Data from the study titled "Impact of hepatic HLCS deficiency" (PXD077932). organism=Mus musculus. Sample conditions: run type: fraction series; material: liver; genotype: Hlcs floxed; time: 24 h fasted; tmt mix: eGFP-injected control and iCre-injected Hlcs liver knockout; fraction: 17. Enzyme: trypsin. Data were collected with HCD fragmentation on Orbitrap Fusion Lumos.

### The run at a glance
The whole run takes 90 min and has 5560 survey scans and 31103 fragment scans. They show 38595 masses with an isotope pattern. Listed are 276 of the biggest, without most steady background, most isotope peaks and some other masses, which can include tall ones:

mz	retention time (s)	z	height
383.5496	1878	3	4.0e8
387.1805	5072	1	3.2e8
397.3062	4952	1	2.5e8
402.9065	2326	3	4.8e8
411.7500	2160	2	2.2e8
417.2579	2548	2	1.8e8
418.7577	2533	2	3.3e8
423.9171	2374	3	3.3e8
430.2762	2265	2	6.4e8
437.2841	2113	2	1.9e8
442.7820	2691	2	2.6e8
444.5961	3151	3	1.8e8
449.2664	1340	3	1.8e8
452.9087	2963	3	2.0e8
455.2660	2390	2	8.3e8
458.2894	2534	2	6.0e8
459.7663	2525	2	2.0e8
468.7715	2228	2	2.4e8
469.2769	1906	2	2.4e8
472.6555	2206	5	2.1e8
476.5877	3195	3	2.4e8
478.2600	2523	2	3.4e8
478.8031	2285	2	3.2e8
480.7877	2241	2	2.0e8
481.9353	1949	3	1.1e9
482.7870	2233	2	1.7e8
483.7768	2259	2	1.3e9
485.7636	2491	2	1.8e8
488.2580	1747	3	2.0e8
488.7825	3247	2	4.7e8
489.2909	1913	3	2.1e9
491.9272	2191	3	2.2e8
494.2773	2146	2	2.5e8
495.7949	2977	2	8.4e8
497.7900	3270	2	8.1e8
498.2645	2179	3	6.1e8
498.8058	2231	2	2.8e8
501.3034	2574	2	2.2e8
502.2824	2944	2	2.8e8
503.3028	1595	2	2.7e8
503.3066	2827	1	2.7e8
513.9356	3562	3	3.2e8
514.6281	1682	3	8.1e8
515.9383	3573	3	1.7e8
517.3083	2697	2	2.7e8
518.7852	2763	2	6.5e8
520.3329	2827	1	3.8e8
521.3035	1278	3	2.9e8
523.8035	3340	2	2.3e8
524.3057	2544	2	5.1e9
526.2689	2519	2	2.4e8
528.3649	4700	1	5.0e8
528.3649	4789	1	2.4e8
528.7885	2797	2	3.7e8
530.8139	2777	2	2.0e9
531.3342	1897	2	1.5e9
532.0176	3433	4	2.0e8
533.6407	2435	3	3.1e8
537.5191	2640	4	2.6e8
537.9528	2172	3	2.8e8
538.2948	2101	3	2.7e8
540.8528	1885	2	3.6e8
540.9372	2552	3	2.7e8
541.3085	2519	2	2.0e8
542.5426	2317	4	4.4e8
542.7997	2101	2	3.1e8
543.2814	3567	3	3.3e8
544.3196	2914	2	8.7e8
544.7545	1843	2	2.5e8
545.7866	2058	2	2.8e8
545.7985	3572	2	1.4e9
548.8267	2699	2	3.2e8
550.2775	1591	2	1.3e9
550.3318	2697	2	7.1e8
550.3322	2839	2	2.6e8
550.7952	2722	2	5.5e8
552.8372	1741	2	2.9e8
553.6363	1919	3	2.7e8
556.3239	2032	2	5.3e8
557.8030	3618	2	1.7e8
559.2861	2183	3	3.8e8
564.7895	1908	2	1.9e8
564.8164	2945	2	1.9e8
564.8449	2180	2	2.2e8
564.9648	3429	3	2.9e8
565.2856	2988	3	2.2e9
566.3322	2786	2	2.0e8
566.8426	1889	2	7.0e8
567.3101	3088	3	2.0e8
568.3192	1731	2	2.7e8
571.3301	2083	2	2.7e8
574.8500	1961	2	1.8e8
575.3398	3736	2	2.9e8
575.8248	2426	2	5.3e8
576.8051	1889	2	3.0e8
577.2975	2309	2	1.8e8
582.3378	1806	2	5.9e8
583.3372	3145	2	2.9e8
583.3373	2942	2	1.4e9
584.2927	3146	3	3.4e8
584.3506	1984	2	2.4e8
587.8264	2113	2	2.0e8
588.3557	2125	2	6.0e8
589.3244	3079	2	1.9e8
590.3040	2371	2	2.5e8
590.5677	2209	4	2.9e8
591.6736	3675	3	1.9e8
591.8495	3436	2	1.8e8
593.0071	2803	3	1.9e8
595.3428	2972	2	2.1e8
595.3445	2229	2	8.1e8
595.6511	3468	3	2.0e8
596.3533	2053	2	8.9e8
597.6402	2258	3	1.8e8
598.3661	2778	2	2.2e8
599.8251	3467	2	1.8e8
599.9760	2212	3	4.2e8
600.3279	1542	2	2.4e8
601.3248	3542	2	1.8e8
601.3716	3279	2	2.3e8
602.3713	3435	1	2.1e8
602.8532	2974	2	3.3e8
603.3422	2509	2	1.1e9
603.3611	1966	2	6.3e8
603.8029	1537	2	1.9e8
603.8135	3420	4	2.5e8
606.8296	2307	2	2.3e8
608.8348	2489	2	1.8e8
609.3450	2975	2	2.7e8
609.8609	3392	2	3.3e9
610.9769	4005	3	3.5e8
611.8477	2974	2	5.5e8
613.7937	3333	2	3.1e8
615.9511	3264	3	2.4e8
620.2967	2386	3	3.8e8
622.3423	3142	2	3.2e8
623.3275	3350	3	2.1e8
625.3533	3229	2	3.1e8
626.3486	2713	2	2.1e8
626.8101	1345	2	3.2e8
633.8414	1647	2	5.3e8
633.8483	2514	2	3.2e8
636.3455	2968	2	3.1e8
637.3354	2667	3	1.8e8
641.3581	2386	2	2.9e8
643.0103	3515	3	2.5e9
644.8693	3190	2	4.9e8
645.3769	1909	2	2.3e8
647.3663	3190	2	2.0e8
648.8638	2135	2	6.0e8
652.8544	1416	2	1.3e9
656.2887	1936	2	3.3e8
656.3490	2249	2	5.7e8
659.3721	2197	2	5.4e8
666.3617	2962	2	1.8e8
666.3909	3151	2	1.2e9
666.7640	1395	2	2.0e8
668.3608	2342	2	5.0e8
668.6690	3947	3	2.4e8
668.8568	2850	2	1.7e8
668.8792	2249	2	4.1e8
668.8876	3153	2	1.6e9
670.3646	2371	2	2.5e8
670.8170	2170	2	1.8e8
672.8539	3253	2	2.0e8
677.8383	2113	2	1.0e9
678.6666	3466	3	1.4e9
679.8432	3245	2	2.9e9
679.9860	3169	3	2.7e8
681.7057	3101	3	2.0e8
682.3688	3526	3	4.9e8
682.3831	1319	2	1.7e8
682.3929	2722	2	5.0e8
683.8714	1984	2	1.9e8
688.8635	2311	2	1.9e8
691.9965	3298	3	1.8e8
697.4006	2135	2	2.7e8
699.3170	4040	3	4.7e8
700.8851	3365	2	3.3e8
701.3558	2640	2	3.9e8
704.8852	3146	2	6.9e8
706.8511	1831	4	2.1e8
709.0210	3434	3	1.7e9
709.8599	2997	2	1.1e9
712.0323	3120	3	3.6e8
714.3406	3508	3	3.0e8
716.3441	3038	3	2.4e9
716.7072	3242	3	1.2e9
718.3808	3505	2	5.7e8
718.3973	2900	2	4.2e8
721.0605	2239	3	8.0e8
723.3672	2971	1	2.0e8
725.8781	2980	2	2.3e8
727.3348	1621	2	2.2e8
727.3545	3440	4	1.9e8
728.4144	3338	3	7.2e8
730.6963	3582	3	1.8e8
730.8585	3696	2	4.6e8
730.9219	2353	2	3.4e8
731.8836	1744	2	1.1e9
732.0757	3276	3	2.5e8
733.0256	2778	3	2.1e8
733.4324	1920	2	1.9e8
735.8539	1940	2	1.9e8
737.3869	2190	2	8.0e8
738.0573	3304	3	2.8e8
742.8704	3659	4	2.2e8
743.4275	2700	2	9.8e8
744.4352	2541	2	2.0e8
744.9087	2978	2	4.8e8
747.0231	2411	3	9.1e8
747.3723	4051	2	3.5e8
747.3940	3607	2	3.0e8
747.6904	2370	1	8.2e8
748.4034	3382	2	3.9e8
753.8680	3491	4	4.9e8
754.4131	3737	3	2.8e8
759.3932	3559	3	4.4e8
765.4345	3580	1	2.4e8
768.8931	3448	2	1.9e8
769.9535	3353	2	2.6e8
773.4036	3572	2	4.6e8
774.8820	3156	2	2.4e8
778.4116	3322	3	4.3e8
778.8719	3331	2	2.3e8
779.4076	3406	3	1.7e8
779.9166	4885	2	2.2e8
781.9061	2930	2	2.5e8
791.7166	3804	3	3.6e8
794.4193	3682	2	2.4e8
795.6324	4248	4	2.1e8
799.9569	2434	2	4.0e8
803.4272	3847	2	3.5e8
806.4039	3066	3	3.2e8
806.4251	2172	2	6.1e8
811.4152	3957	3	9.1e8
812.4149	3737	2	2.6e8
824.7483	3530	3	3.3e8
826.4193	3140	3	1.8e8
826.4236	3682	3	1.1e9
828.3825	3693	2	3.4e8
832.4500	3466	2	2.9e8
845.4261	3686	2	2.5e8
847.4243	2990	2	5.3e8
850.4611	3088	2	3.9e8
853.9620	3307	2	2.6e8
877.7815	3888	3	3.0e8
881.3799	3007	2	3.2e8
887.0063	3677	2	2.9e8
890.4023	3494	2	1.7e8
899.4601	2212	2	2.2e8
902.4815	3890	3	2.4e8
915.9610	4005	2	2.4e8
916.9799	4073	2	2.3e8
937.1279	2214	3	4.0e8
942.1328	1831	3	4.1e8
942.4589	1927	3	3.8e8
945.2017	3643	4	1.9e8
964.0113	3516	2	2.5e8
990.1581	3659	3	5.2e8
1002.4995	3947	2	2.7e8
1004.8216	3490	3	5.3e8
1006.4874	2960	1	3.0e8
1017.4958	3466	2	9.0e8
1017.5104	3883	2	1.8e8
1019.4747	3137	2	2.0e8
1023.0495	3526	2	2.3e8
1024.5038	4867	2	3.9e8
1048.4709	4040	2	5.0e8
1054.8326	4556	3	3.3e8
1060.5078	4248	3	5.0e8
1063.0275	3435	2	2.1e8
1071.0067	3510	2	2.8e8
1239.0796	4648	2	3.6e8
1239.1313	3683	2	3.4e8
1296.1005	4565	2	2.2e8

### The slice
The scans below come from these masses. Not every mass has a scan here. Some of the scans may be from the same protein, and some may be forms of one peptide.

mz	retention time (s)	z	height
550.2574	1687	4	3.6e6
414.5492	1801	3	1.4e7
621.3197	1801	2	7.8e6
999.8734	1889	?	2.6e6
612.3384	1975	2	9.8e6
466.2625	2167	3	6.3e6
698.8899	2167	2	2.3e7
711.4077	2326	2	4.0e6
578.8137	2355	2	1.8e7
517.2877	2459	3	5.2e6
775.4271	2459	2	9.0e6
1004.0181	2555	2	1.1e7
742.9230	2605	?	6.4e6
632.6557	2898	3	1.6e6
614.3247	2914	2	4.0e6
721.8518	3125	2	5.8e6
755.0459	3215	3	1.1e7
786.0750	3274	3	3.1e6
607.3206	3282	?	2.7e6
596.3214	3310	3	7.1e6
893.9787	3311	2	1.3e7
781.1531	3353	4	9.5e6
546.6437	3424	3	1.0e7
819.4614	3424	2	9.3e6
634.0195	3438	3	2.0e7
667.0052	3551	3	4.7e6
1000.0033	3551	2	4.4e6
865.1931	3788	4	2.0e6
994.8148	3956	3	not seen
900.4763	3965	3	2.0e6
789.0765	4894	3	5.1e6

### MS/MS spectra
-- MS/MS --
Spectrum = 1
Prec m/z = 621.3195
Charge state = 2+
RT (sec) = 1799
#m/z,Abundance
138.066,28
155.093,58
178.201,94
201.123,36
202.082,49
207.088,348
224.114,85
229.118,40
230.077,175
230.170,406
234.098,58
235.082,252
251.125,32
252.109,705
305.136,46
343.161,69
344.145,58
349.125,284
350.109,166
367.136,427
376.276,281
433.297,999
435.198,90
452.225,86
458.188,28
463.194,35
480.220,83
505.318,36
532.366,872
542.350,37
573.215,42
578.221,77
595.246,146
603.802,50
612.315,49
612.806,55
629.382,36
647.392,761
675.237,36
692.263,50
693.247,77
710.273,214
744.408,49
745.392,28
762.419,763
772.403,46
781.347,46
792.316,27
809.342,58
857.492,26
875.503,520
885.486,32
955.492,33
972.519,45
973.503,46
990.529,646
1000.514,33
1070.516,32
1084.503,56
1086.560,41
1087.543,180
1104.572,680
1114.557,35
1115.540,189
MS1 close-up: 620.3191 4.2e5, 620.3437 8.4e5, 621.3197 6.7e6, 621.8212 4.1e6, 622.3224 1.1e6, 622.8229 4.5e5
Top hit: HNDLDDVGK[TMT6plex]
Match confidence: 0.99
Source protein: Alanine--tRNA ligase, cytoplasmic (Aars1, Q8BGQ7)
Identified fragments:
- DL-CO internal, 201.123
- ND-CO internal, 202.082
- a2, 224.114
- DL internal, 229.118
- ND internal, 230.077
- intact tag, 230.170
- b2-H2O, 234.098
- b2-NH3, 235.082
- b2, 252.109
- NDL internal, 343.161
- DLD internal, 344.145
- b3-H2O, 349.125
- b3-NH3, 350.109
- b3, 367.136
- y1, 376.276
- y2, 433.297
- a4, 452.225
- NDLD internal, 458.188
- b4-NH3, 463.194
- b4, 480.220
- y3, 532.366
- b5-NH3, 578.221
- b5, 595.246
- p-H2O++, 612.315
- p-NH3++, 612.806
- y4-H2O, 629.382
- y4, 647.392
- b6-H2O, 692.263
- b6-NH3, 693.247
- b6, 710.273
- y5-H2O, 744.408
- y5-NH3, 745.392
- y5, 762.419
- a7, 781.347
- b7-NH3, 792.316
- b7, 809.342
- y6-H2O, 857.492
- y6, 875.503
- y7-H2O, 972.519
- y7-NH3, 973.503
- y7, 990.529
- y8-H2O, 1086.560
- y8-NH3, 1087.543
- y8, 1104.572

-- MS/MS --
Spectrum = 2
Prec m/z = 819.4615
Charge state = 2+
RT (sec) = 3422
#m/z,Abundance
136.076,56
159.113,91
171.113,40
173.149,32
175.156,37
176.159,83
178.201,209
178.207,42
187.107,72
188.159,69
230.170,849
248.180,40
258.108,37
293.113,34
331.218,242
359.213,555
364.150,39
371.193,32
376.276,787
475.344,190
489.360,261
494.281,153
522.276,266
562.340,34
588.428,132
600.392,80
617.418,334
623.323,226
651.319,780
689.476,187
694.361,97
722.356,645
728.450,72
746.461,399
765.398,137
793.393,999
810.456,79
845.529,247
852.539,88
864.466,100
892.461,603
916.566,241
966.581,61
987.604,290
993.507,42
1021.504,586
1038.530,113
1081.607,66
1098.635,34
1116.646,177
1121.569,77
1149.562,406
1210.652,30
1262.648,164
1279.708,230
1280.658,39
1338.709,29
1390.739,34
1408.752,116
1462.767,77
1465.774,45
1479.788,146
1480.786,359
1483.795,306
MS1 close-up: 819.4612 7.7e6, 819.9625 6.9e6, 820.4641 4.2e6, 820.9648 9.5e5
Top hit: [TMT6plex]-EYEAAVEQLK[TMT6plex]
Match confidence: 0.99
Source protein: ATPase family AAA domain-containing protein 3A (Atad3a, Q925I1)
Identified fragments:
- Y immonium, 136.076
- AV internal, 171.113
- intact tag, 230.170
- EQ internal, 258.108
- YE internal, 293.113
- a1, 331.218
- b1, 359.213
- YEA internal, 364.150
- EQL internal, 371.193
- y1, 376.276
- y2, 489.360
- a2, 494.281
- b2, 522.276
- y3-NH3, 600.392
- y3, 617.418
- a3, 623.323
- b3, 651.319
- a4, 694.361
- b4, 722.356
- y4-H2O, 728.450
- y4, 746.461
- a5, 765.398
- b5, 793.393
- p-H2O++, 810.456
- y5, 845.529
- a6, 864.466
- b6, 892.461
- y6, 916.566
- y7, 987.604
- a7, 993.507
- b7, 1021.504
- y8-H2O, 1098.635
- y8, 1116.646
- a8, 1121.569
- b8, 1149.562
- b9, 1262.648
- y9, 1279.708

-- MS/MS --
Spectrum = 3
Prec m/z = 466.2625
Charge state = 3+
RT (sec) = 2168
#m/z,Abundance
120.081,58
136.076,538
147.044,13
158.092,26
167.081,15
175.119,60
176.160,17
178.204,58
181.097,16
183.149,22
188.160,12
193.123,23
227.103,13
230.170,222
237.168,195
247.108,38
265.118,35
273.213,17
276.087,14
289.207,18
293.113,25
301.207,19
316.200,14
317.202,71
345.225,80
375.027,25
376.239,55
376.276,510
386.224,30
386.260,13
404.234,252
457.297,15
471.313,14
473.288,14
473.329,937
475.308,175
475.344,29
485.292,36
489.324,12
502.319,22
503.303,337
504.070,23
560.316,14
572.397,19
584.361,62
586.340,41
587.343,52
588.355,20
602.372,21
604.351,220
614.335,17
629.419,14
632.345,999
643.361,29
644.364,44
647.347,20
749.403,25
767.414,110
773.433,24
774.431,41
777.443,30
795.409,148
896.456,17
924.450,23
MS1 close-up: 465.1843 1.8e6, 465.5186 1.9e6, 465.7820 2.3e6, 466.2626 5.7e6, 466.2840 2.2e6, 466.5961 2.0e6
Top hit: [TMT6plex]-SSVEYEPK[TMT6plex]
Match confidence: 0.99
Source protein: Propionyl-CoA carboxylase alpha chain, mitochondrial (Pcca, Q91ZA3)
Identified fragments:
- Y immonium, 136.076
- EP internal, 227.103
- intact tag, 230.170
- y2++, 237.168
- EY-CO internal, 265.118
- a1, 289.207
- EY internal, 293.113
- b1, 317.202
- a2, 376.239
- y1, 376.276
- b2-H2O, 386.224
- b2, 404.234
- y2, 473.329
- a3, 475.308
- b3-H2O, 485.292
- b3, 503.303
- y3-H2O, 584.361
- y3, 602.372
- a4, 604.351
- b4-H2O, 614.335
- b4, 632.345
- a5, 767.414
- b5, 795.409
- a6, 896.456
- b6, 924.450

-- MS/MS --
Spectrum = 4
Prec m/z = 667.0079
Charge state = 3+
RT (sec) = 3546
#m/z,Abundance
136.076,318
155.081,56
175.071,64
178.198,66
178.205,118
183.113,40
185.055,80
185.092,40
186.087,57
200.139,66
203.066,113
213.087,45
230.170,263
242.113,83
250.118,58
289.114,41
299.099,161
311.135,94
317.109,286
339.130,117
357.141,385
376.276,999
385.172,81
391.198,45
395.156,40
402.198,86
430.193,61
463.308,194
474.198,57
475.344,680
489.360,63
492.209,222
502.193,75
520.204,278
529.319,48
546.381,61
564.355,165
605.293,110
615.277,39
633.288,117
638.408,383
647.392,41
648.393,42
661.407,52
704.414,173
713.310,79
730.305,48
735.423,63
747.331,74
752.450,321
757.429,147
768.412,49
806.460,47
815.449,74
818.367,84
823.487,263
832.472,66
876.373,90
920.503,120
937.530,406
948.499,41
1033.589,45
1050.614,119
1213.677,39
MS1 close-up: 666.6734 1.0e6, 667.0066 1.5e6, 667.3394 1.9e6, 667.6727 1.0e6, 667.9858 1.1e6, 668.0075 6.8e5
Top hit: DSNIPGSDYINANYVK[TMT6plex]
Match confidence: 0.90
Source protein: Tyrosine-protein phosphatase non-receptor type 6 (Ptpn6, P29351)
Identified fragments:
- Y immonium, 136.076
- PG internal, 155.081
- a2, 175.071
- b2-H2O, 185.055
- NA internal, 186.087
- b2, 203.066
- intact tag, 230.170
- PGS internal, 242.113
- a3, 289.114
- b3-H2O, 299.099
- b3, 317.109
- PGSD internal, 357.141
- y1, 376.276
- YIN internal, 391.198
- a4, 402.198
- b4, 430.193
- y2, 475.344
- PGSDY internal, 520.204
- PGSDYI internal, 633.288
- y3, 638.408
- y4-NH3, 735.423
- y4, 752.450
- y5-NH3, 806.460
- y5, 823.487
- y6-NH3, 920.503
- y6, 937.530
- y7-NH3, 1033.589
- y7, 1050.614
- y8, 1213.677

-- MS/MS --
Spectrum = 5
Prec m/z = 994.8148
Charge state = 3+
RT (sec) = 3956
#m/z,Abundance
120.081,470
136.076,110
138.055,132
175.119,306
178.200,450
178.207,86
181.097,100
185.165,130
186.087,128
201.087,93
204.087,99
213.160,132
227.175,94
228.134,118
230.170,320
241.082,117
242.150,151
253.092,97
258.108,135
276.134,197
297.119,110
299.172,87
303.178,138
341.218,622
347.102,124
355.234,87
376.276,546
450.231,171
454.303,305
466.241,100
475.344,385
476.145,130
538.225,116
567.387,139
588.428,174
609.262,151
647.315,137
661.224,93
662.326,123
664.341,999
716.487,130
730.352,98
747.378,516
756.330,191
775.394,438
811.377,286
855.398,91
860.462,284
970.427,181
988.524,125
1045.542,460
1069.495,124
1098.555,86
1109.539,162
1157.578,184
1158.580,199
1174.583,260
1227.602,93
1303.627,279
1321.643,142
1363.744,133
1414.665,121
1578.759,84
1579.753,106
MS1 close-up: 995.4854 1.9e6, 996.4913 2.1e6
Top hit: IVQLLGQC[Carbamidomethyl]DAEIFQEEGQIM[Oxidation]PTYQR
Match confidence: 0.99
Source protein: Glucokinase regulatory protein (Gckr, Q91X44)
Identified fragments:
- F immonium, 120.081
- Y immonium, 136.076
- y1, 175.119
- a2, 185.165
- b2, 213.160
- LGQ internal, 299.172
- y2, 303.178
- b3, 341.218
- C[Carbamidomethyl]DA internal, 347.102
- QLL internal, 355.234
- b4, 454.303
- y3, 466.241
- C[Carbamidomethyl]DAE internal, 476.145
- b5, 567.387
- y5-NH3, 647.315
- y5, 664.341
- y6-CH4SO, 747.378
- y6, 811.377
- y7-CH4SO, 860.462
- y8-CH4SO, 988.524
- y9-CH4SO, 1045.542
- b10, 1098.555
- y9, 1109.539
- y10-CH4SO, 1174.583
- b11, 1227.602
- y11-CH4SO, 1303.627
- y13-CH4SO, 1578.759
- y13-CH4SO isotope, 1579.753

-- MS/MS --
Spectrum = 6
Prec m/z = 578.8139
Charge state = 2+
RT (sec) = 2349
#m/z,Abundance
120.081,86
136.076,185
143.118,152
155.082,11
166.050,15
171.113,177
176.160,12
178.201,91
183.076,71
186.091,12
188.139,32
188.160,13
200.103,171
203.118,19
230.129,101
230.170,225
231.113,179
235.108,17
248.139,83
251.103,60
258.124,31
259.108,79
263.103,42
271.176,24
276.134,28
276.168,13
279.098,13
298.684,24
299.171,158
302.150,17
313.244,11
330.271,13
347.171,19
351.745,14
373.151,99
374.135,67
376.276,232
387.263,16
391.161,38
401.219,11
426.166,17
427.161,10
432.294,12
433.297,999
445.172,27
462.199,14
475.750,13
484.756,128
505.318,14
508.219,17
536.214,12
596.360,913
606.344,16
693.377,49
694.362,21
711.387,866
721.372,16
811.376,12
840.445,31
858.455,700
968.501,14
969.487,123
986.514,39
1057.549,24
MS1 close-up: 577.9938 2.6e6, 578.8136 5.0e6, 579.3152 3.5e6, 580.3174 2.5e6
Top hit: VAQFDYGK[TMT6plex]
Match confidence: 0.99
Source protein: ATPase family AAA domain-containing protein 3A (Atad3a, Q925I1)
Identified fragments:
- F immonium, 120.081
- Y immonium, 136.076
- a2, 143.118
- b2, 171.113
- AQ internal, 200.103
- intact tag, 230.170
- FD-CO internal, 235.108
- QF-CO internal, 248.139
- DY-CO internal, 251.103
- FD internal, 263.103
- a3, 271.176
- QF internal, 276.134
- DY internal, 279.098
- b3, 299.171
- AQF internal, 347.171
- y1, 376.276
- QFD internal, 391.161
- FDY internal, 426.166
- y2, 433.297
- AQFD internal, 462.199
- y6-H2O++, 484.756
- y3, 596.360
- y4-H2O, 693.377
- y4-NH3, 694.362
- y4, 711.387
- y5-H2O, 840.445
- y5, 858.455
- y6-H2O, 968.501
- y6-NH3, 969.487
- y6, 986.514
- y7, 1057.549

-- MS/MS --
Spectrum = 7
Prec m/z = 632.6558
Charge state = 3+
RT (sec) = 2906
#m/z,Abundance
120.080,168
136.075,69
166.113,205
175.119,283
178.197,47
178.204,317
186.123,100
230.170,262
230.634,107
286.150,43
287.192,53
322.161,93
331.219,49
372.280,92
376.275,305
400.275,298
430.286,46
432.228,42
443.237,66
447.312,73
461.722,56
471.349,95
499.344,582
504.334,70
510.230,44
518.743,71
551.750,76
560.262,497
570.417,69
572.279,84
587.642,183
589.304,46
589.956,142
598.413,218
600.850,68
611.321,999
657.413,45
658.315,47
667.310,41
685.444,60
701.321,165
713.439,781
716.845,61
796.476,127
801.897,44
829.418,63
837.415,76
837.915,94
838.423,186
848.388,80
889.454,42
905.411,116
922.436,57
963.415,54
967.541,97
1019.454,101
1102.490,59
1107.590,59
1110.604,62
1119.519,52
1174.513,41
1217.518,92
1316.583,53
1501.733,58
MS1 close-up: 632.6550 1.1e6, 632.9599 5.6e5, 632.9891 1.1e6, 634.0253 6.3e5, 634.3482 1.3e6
Top hit: [TMT6plex]-GLVVDM[Oxidation]NGFEEERR
Match confidence: 0.99
Source protein: Alanine--tRNA ligase, cytoplasmic (Aars1, Q8BGQ7)
Identified fragments:
- F immonium, 120.080
- y2++, 166.113
- y1, 175.119
- intact tag, 230.170
- y3++, 230.634
- y4-H2O++, 286.150
- b1, 287.192
- y2, 331.219
- a2, 372.280
- b2, 400.275
- y3-NH3, 443.237
- y7++, 461.722
- a3, 471.349
- b3, 499.344
- y8-NH3++, 510.230
- y8++, 518.743
- a4, 570.417
- y4-NH3, 572.279
- y4, 589.304
- b4, 598.413
- p-CH4SO+++, 611.321
- a5, 685.444
- y5-NH3, 701.321
- b5, 713.439
- b6-CH4SO, 796.476
- y6-NH3, 848.388
- y7-NH3, 905.411
- y7, 922.436
- b8-CH4SO, 967.541
- y8-NH3, 1019.454
- y9-CH4SO, 1119.519
- b12-CH4SO, 1501.733

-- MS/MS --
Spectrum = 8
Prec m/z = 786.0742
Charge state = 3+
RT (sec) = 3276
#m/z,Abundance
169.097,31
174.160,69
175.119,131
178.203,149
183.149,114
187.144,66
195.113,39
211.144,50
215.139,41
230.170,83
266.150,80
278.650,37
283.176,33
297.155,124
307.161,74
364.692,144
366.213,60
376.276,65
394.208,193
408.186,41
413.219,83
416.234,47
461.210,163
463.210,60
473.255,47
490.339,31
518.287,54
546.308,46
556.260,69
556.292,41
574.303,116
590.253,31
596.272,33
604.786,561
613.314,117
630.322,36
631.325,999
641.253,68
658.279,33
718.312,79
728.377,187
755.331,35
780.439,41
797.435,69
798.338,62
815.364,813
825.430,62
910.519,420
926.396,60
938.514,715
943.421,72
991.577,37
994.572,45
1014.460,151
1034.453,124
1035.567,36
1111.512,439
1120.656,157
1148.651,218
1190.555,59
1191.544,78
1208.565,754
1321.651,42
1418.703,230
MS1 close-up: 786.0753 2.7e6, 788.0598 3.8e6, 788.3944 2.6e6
Top hit: [TMT6plex]-GEGTGPPLPLPPAQPGAEGGGDR
Match confidence: 0.99
Source protein: ATPase family AAA domain-containing protein 3A (Atad3a, Q925I1)
Identified fragments:
- PA internal, 169.097
- y1, 175.119
- PL-CO internal, 183.149
- PP internal, 195.113
- PL internal, 211.144
- intact tag, 230.170
- PPA internal, 266.150
- PAQ internal, 297.155
- PPAQ internal, 394.208
- y9++, 408.186
- b2, 416.234
- y5, 461.210
- y10-H2O++, 463.210
- b3, 473.255
- a4, 546.308
- y12++, 556.260
- b4-H2O, 556.292
- b4, 574.303
- y6, 590.253
- y13-NH3++, 596.272
- y13++, 604.786
- b5-H2O, 613.314
- b5, 631.325
- y8, 718.312
- b6, 728.377
- a7, 797.435
- y9-NH3, 798.338
- y9, 815.364
- b7, 825.430
- a8, 910.519
- y10-NH3, 926.396
- b8, 938.514
- y10, 943.421
- y11, 1014.460
- b9, 1035.567
- y12, 1111.512
- a10, 1120.656
- b10, 1148.651
- y13-H2O, 1190.555
- y13-NH3, 1191.544
- y13, 1208.565
- y14, 1321.651
- y15, 1418.703

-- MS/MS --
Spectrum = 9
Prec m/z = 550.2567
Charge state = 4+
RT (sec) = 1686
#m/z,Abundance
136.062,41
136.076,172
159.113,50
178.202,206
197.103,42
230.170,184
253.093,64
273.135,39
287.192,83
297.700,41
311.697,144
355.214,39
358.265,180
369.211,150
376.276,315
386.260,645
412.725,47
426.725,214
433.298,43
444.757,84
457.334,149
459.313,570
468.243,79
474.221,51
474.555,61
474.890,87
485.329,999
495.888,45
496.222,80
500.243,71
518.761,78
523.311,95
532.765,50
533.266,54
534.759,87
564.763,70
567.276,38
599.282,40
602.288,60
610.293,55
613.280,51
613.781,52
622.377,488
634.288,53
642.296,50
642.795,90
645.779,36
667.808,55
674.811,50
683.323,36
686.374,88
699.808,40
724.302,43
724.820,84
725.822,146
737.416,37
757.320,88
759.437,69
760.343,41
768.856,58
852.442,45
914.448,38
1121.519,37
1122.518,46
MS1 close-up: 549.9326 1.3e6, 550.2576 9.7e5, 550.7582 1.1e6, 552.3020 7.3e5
Top hit: [TMT6plex]-GVVHDDM[Oxidation]EC[Carbamidomethyl]SHYM[Oxidation]K[TMT6plex]
Match confidence: 0.99
Source protein: Methionine aminopeptidase 2 (Metap2, O08663)
Identified fragments:
- Y immonium, 136.076
- intact tag, 230.170
- HD internal, 253.093
- b1, 287.192
- b4++, 311.697
- a2, 358.265
- b5++, 369.211
- y1, 376.276
- b2, 386.260
- b6++, 426.725
- a3, 457.334
- y2-CH4SO, 459.313
- b3, 485.329
- b7++, 500.243
- y2, 523.311
- b8++, 564.763
- y3-CH4SO, 622.377
- y3, 686.374
- b5, 737.416
- y4-CH4SO, 759.437
- b6, 852.442

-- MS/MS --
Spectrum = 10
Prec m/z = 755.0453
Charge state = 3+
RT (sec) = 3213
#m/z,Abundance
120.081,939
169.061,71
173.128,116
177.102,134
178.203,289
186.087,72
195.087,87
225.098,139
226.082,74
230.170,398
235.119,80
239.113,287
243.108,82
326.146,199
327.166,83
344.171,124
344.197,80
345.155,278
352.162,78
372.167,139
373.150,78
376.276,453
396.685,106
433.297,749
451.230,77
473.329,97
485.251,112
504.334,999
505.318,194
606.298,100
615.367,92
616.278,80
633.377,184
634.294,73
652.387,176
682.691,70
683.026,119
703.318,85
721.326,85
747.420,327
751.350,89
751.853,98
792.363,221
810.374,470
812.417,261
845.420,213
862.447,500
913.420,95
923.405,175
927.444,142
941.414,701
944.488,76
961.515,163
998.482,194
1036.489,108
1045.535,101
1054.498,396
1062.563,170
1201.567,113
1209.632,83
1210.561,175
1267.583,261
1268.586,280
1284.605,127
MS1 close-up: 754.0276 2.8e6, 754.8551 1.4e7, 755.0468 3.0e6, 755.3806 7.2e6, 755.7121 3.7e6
Top hit: THSPQTSAMLFTVDNEAGK[TMT6plex]
Match confidence: 0.99
Source protein: Alanine--tRNA ligase, cytoplasmic (Aars1, Q8BGQ7)
Identified fragments:
- F immonium, 120.081
- HS internal, 225.098
- intact tag, 230.170
- b2, 239.113
- b3, 326.146
- PQT internal, 327.166
- y1, 376.276
- b8-H2O++, 396.685
- y2, 433.297
- y3, 504.334
- y4-H2O, 615.367
- PQTSAM internal, 616.278
- y4, 633.377
- b6-H2O, 634.294
- b7-H2O, 721.326
- y5, 747.420
- b8-H2O, 792.363
- b8, 810.374
- y6-NH3, 845.420
- y6, 862.447
- a9, 913.420
- b9-H2O, 923.405
- b9, 941.414
- y7-NH3, 944.488
- y7, 961.515
- b10-H2O, 1036.489
- y8-NH3, 1045.535
- b10, 1054.498
- y8, 1062.563
- b11, 1201.567
- y9, 1209.632
- b12-H2O, 1284.605

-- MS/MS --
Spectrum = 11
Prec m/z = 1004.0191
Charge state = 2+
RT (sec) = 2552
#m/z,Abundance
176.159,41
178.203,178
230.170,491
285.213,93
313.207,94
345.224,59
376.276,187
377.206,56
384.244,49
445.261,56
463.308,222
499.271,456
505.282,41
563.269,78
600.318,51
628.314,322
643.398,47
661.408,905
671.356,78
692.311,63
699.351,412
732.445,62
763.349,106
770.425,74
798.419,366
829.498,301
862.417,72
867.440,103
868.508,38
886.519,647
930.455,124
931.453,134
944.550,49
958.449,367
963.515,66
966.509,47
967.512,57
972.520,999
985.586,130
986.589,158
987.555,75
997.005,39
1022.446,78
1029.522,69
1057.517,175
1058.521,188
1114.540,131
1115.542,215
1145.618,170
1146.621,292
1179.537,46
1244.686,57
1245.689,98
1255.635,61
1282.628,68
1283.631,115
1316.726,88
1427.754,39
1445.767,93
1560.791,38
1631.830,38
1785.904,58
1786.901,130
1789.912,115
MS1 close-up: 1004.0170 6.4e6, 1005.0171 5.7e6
Top hit: [TMT6plex]-M[Oxidation]ADEAVC[Carbamidomethyl]VGPAPTSK[TMT6plex]
Match confidence: 0.99
Source protein: Propionyl-CoA carboxylase alpha chain, mitochondrial (Pcca, Q91ZA3)
Identified fragments:
- intact tag, 230.170
- y1, 376.276
- b1, 377.206
- b2-CH4SO, 384.244
- y2, 463.308
- b3-CH4SO, 499.271
- b3, 563.269
- b4-CH4SO, 628.314
- y4-H2O, 643.398
- y4, 661.408
- b4, 692.311
- b5-CH4SO, 699.351
- y5, 732.445
- b5, 763.349
- b6-CH4SO, 798.419
- y6, 829.498
- b6, 862.417
- y7-H2O, 868.508
- y7, 886.519
- b7-CH4SO, 958.449
- y8, 985.586
- y8 isotope, 986.589
- b7, 1022.446
- b8-CH4SO, 1057.517
- b8-CH4SO isotope, 1058.521
- b9-CH4SO, 1114.540
- y9, 1145.618
- y10, 1244.686
- b11-CH4SO, 1282.628

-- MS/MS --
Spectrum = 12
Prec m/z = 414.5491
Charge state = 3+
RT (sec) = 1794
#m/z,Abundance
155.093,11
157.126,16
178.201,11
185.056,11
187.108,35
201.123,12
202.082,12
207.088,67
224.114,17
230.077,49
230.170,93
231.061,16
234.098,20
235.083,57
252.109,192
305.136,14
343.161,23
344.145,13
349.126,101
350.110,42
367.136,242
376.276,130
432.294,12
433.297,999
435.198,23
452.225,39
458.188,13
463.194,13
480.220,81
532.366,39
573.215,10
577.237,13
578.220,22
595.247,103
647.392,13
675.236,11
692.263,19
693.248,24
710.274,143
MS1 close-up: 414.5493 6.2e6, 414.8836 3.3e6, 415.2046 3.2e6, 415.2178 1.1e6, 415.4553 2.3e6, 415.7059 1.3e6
The same neutral mass as scan 1, in a different charge state and at about the same time. Shared peaks include that scan's b3, b4, b5, b6, y1, y2, y3 and y4.
Top hit: HNDLDDVGK[TMT6plex]
Match confidence: 0.99
Source protein: Alanine--tRNA ligase, cytoplasmic (Aars1, Q8BGQ7)
Identified fragments:
- ND-CO internal, 202.082
- a2, 224.114
- ND internal, 230.077
- intact tag, 230.170
- DD internal, 231.061
- b2-H2O, 234.098
- b2-NH3, 235.083
- b2, 252.109
- NDL internal, 343.161
- DLD internal, 344.145
- b3-H2O, 349.126
- b3-NH3, 350.110
- b3, 367.136
- y1, 376.276
- y2, 433.297
- a4, 452.225
- NDLD internal, 458.188
- b4-NH3, 463.194
- b4, 480.220
- y3, 532.366
- b5-H2O, 577.237
- b5-NH3, 578.220
- b5, 595.247
- y4, 647.392
- b6-H2O, 692.263
- b6-NH3, 693.248
- b6, 710.274

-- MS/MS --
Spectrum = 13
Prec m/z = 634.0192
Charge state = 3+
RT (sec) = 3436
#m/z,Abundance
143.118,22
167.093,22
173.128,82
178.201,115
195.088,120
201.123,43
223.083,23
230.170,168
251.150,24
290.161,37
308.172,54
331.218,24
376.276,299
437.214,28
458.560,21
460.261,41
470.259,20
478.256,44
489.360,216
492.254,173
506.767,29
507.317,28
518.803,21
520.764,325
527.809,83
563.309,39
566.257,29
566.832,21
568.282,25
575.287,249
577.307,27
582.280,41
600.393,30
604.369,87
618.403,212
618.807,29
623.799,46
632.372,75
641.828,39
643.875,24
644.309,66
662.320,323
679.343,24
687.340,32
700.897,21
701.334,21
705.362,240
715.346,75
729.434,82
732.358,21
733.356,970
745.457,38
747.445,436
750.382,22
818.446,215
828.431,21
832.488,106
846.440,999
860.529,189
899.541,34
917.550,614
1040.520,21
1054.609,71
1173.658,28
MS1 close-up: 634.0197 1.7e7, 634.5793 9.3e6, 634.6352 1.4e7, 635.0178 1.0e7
Top hit: [TMT6plex]-TEDSALHGIEELK[TMT6plex]
Match confidence: 0.99
Source protein: Glucokinase regulatory protein (Gckr, Q91X44)
Identified fragments:
- HG-CO internal, 167.093
- HG internal, 195.088
- intact tag, 230.170
- LH internal, 251.150
- LHG internal, 308.172
- b1, 331.218
- y1, 376.276
- HGIE internal, 437.214
- b2, 460.261
- y2, 489.360
- b7++, 492.254
- y7-H2O++, 518.803
- b8++, 520.764
- y7++, 527.809
- b3, 575.287
- b9++, 577.307
- y3-H2O, 600.393
- y3, 618.403
- b10++, 641.828
- b4-H2O, 644.309
- b4, 662.320
- a5, 705.362
- b5-H2O, 715.346
- y4-H2O, 729.434
- b5, 733.356
- y4, 747.445
- a6, 818.446
- b6-H2O, 828.431
- b6, 846.440
- y5, 860.529
- y6-H2O, 899.541
- y6, 917.550
- b8, 1040.520
- y7, 1054.609

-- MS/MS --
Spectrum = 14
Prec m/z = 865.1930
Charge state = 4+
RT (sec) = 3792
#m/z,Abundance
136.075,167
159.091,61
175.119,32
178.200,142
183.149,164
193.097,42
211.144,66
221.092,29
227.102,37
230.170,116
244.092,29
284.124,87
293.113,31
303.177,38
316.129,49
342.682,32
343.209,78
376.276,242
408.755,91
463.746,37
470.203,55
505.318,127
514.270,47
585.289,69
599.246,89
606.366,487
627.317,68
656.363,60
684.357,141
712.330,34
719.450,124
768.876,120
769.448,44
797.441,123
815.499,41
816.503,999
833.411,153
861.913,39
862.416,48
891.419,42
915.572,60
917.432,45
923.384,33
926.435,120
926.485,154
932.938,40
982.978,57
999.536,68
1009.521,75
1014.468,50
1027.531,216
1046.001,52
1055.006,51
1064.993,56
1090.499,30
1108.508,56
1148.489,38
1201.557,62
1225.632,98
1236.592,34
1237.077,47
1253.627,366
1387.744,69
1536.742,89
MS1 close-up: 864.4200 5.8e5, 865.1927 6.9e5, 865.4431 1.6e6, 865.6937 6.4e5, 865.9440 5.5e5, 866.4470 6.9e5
Top hit: RYQHVIETPEPGEWELSGYEAAVPITEK[TMT6plex]
Match confidence: 0.99
Source protein: Glucokinase regulatory protein (Gckr, Q91X44)
Identified fragments:
- Y immonium, 136.075
- W immonium, 159.091
- PI-CO internal, 183.149
- GY-CO internal, 193.097
- PI internal, 211.144
- GY internal, 221.092
- PE internal, 227.102
- intact tag, 230.170
- EPG internal, 284.124
- YE internal, 293.113
- EW internal, 316.129
- b5++, 342.682
- y1, 376.276
- y5++, 408.755
- b7++, 463.746
- PGEW internal, 470.203
- y2, 505.318
- b8++, 514.270
- b4, 585.289
- PGEWE internal, 599.246
- y3, 606.366
- b10++, 627.317
- a5, 656.363
- b5, 684.357
- PGEWEL internal, 712.330
- y4, 719.450
- b13++, 768.876
- a6, 769.448
- b6, 797.441
- y5, 816.503
- b14++, 861.913
- b14++ isotope, 862.416
- y6, 915.572
- b15-H2O++, 917.432
- b15++, 926.435
- b7, 926.485
- b16++, 982.978
- a8, 999.536
- b8-H2O, 1009.521
- b8, 1027.531
- b18-H2O++, 1046.001
- b18++, 1055.006
- a10, 1225.632
- b10, 1253.627
- b13, 1536.742

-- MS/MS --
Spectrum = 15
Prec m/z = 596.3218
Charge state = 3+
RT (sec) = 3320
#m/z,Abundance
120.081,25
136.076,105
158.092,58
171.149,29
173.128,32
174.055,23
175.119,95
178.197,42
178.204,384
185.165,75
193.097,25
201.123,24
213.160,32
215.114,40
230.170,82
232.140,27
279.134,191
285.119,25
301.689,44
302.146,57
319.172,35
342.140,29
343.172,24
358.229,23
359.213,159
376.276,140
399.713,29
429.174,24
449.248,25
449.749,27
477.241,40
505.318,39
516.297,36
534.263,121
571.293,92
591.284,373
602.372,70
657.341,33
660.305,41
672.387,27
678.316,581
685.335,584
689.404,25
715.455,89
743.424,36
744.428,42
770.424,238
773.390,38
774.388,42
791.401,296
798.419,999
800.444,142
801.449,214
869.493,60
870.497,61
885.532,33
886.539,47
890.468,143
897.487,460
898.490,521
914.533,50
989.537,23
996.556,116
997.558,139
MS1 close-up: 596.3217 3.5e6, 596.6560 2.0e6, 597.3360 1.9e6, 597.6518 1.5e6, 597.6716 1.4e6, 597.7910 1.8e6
Top hit: [TMT6plex]-EPDGGLVVLSGGGTSGR
Match confidence: 0.99
Source protein: Glucokinase regulatory protein (Gckr, Q91X44)
Identified fragments:
- y1-NH3, 158.092
- LS-CO internal, 173.128
- y1, 175.119
- LV-CO internal, 185.165
- LS internal, 201.123
- LV internal, 213.160
- y2-NH3, 215.114
- intact tag, 230.170
- y2, 232.140
- y3-NH3, 302.146
- y3, 319.172
- b1, 359.213
- y5, 477.241
- y6, 534.263
- b3, 571.293
- y7, 591.284
- y15-H2O++, 657.341
- y8-H2O, 660.305
- y8, 678.316
- b5, 685.335
- a6, 770.424
- y9-H2O, 773.390
- y9, 791.401
- b6, 798.419
- a7, 869.493
- a7 isotope, 870.497
- y10, 890.468
- b7, 897.487
- b7 isotope, 898.490
- y11, 989.537
- b8, 996.556
- b8 isotope, 997.558

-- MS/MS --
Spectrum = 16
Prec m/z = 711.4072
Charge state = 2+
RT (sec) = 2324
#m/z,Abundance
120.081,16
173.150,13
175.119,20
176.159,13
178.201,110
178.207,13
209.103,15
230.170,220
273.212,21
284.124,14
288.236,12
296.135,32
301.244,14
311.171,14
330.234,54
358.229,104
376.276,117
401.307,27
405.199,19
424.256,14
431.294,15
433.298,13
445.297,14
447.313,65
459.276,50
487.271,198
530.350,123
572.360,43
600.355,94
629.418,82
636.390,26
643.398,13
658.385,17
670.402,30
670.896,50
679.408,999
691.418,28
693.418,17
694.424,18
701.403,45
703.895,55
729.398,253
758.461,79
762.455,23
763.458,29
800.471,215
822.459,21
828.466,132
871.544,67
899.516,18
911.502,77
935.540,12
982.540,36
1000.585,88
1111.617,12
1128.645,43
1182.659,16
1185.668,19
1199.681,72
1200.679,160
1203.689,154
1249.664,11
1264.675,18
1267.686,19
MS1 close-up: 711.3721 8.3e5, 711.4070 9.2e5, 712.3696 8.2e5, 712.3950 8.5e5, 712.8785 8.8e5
Top hit: [TMT6plex]-QEIEVM[Oxidation]AK[TMT6plex]
Match confidence: 0.99
Source protein: CAAX prenyl protease 1 homolog (Zmpste24, Q80W54)
Identified fragments:
- intact tag, 230.170
- a1, 330.234
- b1, 358.229
- y1, 376.276
- y2, 447.313
- a2, 459.276
- b2, 487.271
- y3-CH4SO, 530.350
- a3, 572.360
- b3, 600.355
- y4-CH4SO, 629.418
- p-CH4SO++, 679.408
- y4, 693.418
- a4, 701.403
- b4, 729.398
- y5-CH4SO, 758.461
- a5, 800.471
- y5, 822.459
- b5, 828.466
- y6-CH4SO, 871.544
- b6-CH4SO, 911.502
- y6, 935.540
- b7-CH4SO, 982.540
- y7-CH4SO, 1000.585

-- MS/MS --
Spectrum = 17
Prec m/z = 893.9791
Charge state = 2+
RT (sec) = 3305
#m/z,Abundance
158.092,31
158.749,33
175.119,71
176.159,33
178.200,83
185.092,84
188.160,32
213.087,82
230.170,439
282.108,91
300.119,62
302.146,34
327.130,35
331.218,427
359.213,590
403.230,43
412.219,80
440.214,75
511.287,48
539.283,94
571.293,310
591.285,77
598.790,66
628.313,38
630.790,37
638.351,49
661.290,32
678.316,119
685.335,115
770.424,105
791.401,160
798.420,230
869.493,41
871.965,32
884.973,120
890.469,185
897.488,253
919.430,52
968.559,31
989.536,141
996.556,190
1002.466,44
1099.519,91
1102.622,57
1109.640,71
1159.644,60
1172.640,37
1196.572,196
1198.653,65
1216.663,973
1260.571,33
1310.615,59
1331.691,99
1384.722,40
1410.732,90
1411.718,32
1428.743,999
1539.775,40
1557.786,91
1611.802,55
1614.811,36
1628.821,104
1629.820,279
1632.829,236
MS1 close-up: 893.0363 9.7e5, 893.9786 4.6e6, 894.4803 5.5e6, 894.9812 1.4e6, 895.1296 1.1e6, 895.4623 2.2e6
The same neutral mass as scan 15, at another charge and at about the same time. The peaks in common include scan 15's b7, b8, y1, y7, y8, y9, y10 and y11.
Top hit: [TMT6plex]-EPDGGLVVLSGGGTSGR
Match confidence: 0.99
Source protein: Glucokinase regulatory protein (Gckr, Q91X44)
Identified fragments:
- y1-NH3, 158.092
- y1, 175.119
- PD-CO internal, 185.092
- PD internal, 213.087
- intact tag, 230.170
- y3-NH3, 302.146
- PDGG internal, 327.130
- a1, 331.218
- b1, 359.213
- PDGGL internal, 440.214
- PDGGLV internal, 539.283
- b3, 571.293
- y7, 591.285
- b4, 628.313
- y8-NH3, 661.290
- y8, 678.316
- b5, 685.335
- a6, 770.424
- y9, 791.401
- b6, 798.420
- a7, 869.493
- p-H2O++, 884.973
- y10, 890.469
- b7, 897.488
- a8, 968.559
- y11, 989.536
- b8, 996.556
- y12, 1102.622
- b9, 1109.640
- y13, 1159.644
- y14-H2O, 1198.653
- y14, 1216.663
- y15, 1331.691
- y16-H2O, 1410.732
- y16-NH3, 1411.718
- y16, 1428.743

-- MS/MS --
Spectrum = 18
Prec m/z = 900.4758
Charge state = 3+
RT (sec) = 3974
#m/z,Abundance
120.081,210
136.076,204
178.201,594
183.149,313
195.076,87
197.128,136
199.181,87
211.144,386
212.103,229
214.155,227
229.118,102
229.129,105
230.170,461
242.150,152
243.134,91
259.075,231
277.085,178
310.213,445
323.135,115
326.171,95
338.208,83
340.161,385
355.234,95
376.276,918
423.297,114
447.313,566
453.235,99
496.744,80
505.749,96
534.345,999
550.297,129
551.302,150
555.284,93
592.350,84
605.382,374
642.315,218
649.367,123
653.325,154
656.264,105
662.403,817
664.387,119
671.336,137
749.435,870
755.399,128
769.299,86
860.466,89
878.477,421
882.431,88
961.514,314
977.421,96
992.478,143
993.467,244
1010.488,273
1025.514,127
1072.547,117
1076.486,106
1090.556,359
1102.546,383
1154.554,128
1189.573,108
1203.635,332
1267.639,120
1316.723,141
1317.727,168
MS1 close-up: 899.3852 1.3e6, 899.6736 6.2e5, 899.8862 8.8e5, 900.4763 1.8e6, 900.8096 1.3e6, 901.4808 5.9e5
Top hit: QLIDSNPNQPLVILEM[Oxidation]ESGASAK[TMT6plex]
Match confidence: 0.99
Source protein: Alanine--tRNA ligase, cytoplasmic (Aars1, Q8BGQ7)
Identified fragments:
- PL-CO internal, 183.149
- PL internal, 211.144
- NP internal, 212.103
- a2, 214.155
- ID internal, 229.118
- intact tag, 230.170
- b2, 242.150
- LE internal, 243.134
- EM[Oxidation]-H2O internal, 259.075
- EM[Oxidation] internal, 277.085
- PLV internal, 310.213
- b3-NH3, 338.208
- PNQ internal, 340.161
- b3, 355.234
- y1, 376.276
- PLVI internal, 423.297
- y2, 447.313
- b4-NH3, 453.235
- y3, 534.345
- PNQPL internal, 550.297
- y4, 605.382
- PNQPLV internal, 649.367
- b6-H2O, 653.325
- y5, 662.403
- b6, 671.336
- y6, 749.435
- y7-H2O, 860.466
- y7, 878.477
- b8, 882.431
- y8-CH4SO, 961.514
- b9-H2O, 992.478
- b9-NH3, 993.467
- b9, 1010.488
- y8, 1025.514
- y9-CH4SO, 1090.556
- y9, 1154.554
- y10-CH4SO, 1203.635
- y10, 1267.639
- y11-CH4SO, 1316.723
- y11-CH4SO isotope, 1317.727

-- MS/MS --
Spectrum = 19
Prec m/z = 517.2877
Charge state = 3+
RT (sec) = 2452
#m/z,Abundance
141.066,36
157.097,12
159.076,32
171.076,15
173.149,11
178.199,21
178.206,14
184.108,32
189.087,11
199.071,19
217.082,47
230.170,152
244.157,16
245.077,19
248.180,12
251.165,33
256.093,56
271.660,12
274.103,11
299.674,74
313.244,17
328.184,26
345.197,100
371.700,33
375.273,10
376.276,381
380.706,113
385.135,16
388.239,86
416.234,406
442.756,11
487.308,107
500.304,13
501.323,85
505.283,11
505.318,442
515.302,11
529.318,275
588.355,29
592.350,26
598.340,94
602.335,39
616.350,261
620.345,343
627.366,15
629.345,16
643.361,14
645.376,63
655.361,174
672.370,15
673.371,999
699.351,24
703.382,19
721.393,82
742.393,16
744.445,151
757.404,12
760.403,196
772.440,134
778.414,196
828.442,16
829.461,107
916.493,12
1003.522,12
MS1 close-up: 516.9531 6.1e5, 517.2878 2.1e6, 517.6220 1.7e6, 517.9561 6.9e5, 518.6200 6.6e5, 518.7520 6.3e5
Top hit: [TMT6plex]-DAISGVGTDEK[TMT6plex]
Match confidence: 0.99
Source protein: Annexin A6 (Anxa6, P14824)
Identified fragments:
- GT-H2O internal, 141.066
- GV internal, 157.097
- GT internal, 159.076
- TD-CO internal, 189.087
- TD-H2O internal, 199.071
- TD internal, 217.082
- intact tag, 230.170
- y2-H2O++, 244.157
- DE internal, 245.077
- GTD-H2O internal, 256.093
- GTD internal, 274.103
- b1, 345.197
- y1, 376.276
- y5-H2O++, 380.706
- a2, 388.239
- b2, 416.234
- y2-H2O, 487.308
- a3, 501.323
- y2, 505.318
- b3, 529.318
- a4, 588.355
- b4-H2O, 598.340
- y3-H2O, 602.335
- b4, 616.350
- y3, 620.345
- a5, 645.376
- b5-H2O, 655.361
- b5, 673.371
- y4-H2O, 703.382
- y4, 721.393
- a6, 744.445
- y5-H2O, 760.403
- b6, 772.440
- y5, 778.414
- b7, 829.461
- y7-H2O, 916.493
- y8-H2O, 1003.522

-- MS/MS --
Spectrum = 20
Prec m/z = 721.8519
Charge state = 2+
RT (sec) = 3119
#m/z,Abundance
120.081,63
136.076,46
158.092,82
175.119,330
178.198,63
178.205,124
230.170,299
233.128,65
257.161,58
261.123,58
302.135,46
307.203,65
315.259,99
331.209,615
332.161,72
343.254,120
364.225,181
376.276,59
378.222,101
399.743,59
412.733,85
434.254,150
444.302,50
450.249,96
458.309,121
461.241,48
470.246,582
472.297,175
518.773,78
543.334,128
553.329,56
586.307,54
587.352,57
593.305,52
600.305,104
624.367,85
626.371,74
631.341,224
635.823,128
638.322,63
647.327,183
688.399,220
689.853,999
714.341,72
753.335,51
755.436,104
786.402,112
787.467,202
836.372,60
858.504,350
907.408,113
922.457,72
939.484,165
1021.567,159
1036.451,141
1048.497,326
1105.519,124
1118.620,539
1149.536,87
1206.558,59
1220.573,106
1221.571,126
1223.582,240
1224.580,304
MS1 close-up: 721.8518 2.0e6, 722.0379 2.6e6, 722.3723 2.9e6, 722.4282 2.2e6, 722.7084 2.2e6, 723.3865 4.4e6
Top hit: [TMT6plex]-LEAM[Oxidation]C[Carbamidomethyl]FDGVR
Match confidence: 0.85
Source protein: Eukaryotic translation initiation factor 1A (Eif1a, Q60872)
Identified fragments:
- F immonium, 120.081
- y1-NH3, 158.092
- y1, 175.119
- intact tag, 230.170
- y2-NH3, 257.161
- a1, 315.259
- y3, 331.209
- b1, 343.254
- a2, 444.302
- b2, 472.297
- b3, 543.334
- y5, 593.305
- b4-CH4SO, 626.371
- p-CH4SO++, 689.853
- y6, 753.335
- b5-CH4SO, 786.402
- y7-CH4SO, 836.372
- y8-CH4SO, 907.408
- y9-CH4SO, 1036.451
- b7-CH4SO, 1048.497
- b8-CH4SO, 1105.519

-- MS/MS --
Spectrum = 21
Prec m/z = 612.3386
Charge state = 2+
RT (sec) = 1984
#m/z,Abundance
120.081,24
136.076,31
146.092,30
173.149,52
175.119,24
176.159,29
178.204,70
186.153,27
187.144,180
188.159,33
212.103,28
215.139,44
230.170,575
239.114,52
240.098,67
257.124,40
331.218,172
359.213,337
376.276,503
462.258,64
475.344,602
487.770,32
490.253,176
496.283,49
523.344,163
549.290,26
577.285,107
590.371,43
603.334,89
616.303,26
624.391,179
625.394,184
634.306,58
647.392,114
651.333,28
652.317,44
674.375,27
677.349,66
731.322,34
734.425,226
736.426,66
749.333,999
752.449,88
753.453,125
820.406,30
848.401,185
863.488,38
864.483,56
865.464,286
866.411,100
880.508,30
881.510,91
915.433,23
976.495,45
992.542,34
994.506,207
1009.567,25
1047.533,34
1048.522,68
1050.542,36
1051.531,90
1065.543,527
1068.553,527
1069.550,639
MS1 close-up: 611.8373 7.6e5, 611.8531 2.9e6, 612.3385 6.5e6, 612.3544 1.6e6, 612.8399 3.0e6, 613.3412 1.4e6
Top hit: [TMT6plex]-EMSGDVK[TMT6plex]
Match confidence: 0.99
Source protein: Annexin A6 (Anxa6, P14824)
Identified fragments:
- intact tag, 230.170
- a1, 331.218
- b1, 359.213
- y1, 376.276
- a2, 462.258
- y2, 475.344
- b2, 490.253
- a3, 549.290
- b3, 577.285
- y3, 590.371
- p-H2O++, 603.334
- b4, 634.306
- y4, 647.392
- b5-H2O, 731.322
- y5, 734.425
- b5, 749.333
- a6, 820.406
- b6, 848.401
- y6, 865.464

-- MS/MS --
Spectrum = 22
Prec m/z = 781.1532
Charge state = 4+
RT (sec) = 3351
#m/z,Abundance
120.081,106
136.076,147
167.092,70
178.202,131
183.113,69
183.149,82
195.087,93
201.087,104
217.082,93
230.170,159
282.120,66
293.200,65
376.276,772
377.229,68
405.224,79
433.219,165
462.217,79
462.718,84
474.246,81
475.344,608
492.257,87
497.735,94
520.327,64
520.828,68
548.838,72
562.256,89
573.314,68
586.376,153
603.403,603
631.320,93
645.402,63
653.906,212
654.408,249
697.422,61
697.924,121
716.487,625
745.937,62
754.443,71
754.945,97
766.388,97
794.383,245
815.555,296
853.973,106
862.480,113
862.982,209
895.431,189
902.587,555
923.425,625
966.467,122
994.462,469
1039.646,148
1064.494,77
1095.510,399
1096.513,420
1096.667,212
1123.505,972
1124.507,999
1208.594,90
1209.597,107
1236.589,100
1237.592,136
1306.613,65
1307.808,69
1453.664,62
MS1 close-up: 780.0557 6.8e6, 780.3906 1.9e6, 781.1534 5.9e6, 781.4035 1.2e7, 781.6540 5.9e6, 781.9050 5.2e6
Top hit: no confident match

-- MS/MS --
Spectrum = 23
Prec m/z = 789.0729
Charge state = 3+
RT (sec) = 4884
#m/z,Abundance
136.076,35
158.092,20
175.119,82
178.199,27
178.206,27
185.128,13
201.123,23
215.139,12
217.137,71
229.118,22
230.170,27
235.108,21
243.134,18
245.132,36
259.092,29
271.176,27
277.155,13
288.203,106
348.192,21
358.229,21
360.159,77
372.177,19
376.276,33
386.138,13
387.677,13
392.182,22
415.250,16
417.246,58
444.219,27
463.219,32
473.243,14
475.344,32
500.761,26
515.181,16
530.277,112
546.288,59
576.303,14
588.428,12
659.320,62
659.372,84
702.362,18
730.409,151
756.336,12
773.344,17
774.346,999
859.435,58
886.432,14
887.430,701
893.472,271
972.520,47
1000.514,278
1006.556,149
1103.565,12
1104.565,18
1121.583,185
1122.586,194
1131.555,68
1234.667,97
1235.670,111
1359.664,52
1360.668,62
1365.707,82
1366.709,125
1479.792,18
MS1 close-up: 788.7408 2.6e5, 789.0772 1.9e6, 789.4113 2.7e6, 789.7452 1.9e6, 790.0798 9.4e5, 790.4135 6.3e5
Top hit: [TMT6plex]-GAGDEDLIMLDIYAIEELR
Match confidence: 0.90
Source protein: Alanine--tRNA ligase, cytoplasmic (Aars1, Q8BGQ7)
Identified fragments:
- Y immonium, 136.076
- y1-NH3, 158.092
- y1, 175.119
- AI internal, 185.128
- DL-CO internal, 201.123
- IE-CO internal, 215.139
- IM-CO internal, 217.137
- DL internal, 229.118
- intact tag, 230.170
- YA internal, 235.108
- IE internal, 243.134
- IM internal, 245.132
- EE internal, 259.092
- y2-NH3, 271.176
- IY internal, 277.155
- y2, 288.203
- IYA internal, 348.192
- b2, 358.229
- MLD internal, 360.159
- IEE internal, 372.177
- DIY internal, 392.182
- b3, 415.250
- y3, 417.246
- DIYA internal, 463.219
- DLIM internal, 473.243
- b4, 530.277
- y4, 546.288
- b5, 659.320
- y5, 659.372
- y6, 730.409
- b6-H2O, 756.336
- b6, 774.346
- a7, 859.435
- b7, 887.430
- y7, 893.472
- a8, 972.520
- b8, 1000.514
- y8, 1006.556
- y9-H2O, 1103.565
- y9-NH3, 1104.565
- y9, 1121.583
- y9 isotope, 1122.586
- b9, 1131.555
- y10, 1234.667
- y10 isotope, 1235.670
- b11, 1359.664
- b11 isotope, 1360.668
- y11, 1365.707
- y11 isotope, 1366.709

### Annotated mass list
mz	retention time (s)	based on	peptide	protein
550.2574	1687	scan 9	[TMT6plex]-GVVHDDM[Oxidation]EC[Carbamidomethyl]SHYM[Oxidation]K[TMT6plex]	Metap2
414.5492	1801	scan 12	HNDLDDVGK[TMT6plex]	Aars1
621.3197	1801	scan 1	HNDLDDVGK[TMT6plex]	Aars1
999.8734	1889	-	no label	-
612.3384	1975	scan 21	[TMT6plex]-EMSGDVK[TMT6plex]	Anxa6
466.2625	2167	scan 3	[TMT6plex]-SSVEYEPK[TMT6plex]	Pcca
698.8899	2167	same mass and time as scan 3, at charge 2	[TMT6plex]-SSVEYEPK[TMT6plex]	Pcca
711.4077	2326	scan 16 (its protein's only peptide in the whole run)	[TMT6plex]-QEIEVM[Oxidation]AK[TMT6plex]	Zmpste24 (rests on one peptide)
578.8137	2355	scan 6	VAQFDYGK[TMT6plex]	Atad3a
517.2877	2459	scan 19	[TMT6plex]-DAISGVGTDEK[TMT6plex]	Anxa6
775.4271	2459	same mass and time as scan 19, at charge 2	[TMT6plex]-DAISGVGTDEK[TMT6plex]	Anxa6
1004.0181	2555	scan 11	[TMT6plex]-M[Oxidation]ADEAVC[Carbamidomethyl]VGPAPTSK[TMT6plex]	Pcca
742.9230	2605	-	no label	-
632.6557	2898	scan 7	[TMT6plex]-GLVVDM[Oxidation]NGFEEERR	Aars1
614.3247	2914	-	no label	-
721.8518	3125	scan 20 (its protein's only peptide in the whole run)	[TMT6plex]-LEAM[Oxidation]C[Carbamidomethyl]FDGVR	Eif1a (rests on one peptide)
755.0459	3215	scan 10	THSPQTSAMLFTVDNEAGK[TMT6plex]	Aars1
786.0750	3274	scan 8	[TMT6plex]-GEGTGPPLPLPPAQPGAEGGGDR	Atad3a
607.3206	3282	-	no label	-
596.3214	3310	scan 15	[TMT6plex]-EPDGGLVVLSGGGTSGR	Gckr
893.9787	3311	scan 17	[TMT6plex]-EPDGGLVVLSGGGTSGR	Gckr
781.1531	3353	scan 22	no label	-
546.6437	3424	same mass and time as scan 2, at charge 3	[TMT6plex]-EYEAAVEQLK[TMT6plex]	Atad3a
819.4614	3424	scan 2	[TMT6plex]-EYEAAVEQLK[TMT6plex]	Atad3a
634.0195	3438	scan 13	[TMT6plex]-TEDSALHGIEELK[TMT6plex]	Gckr
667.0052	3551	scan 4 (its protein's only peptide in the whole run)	DSNIPGSDYINANYVK[TMT6plex]	Ptpn6 (rests on one peptide)
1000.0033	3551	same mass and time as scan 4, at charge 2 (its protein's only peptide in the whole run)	DSNIPGSDYINANYVK[TMT6plex]	Ptpn6 (rests on one peptide)
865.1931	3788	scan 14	RYQHVIETPEPGEWELSGYEAAVPITEK[TMT6plex]	Gckr
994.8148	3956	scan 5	IVQLLGQC[Carbamidomethyl]DAEIFQEEGQIM[Oxidation]PTYQR	Gckr
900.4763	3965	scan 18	QLIDSNPNQPLVILEM[Oxidation]ESGASAK[TMT6plex]	Aars1
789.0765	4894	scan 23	[TMT6plex]-GAGDEDLIMLDIYAIEELR	Aars1

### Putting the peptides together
- Scans 1, 7, 10, 12, 18 and 23: 5 peptides of Alanine--tRNA ligase, cytoplasmic (Aars1, Q8BGQ7). These scans cover residues 82-90, 433-446, 456-474, 847-869 and 880-898 of its 968 residues.
- Scans 2, 6 and 8: 3 peptides of ATPase family AAA domain-containing protein 3A (Atad3a, Q925I1). These scans cover residues 12-34, 94-103 and 505-512 of its 591 residues.
- Scans 3 and 11: 2 peptides of Propionyl-CoA carboxylase alpha chain, mitochondrial (Pcca, Q91ZA3). These scans cover residues 48-55 and 101-115 of its 724 residues.
- Scans 5, 13, 14, 15 and 17: 4 peptides of Glucokinase regulatory protein (Gckr, Q91X44). These scans cover residues 6-33, 49-73, 96-112 and 152-164 of its 623 residues.
- Scans 19 and 21: 2 peptides of Annexin A6 (Anxa6, P14824). These scans cover residues 103-113 and 581-587 of its 673 residues.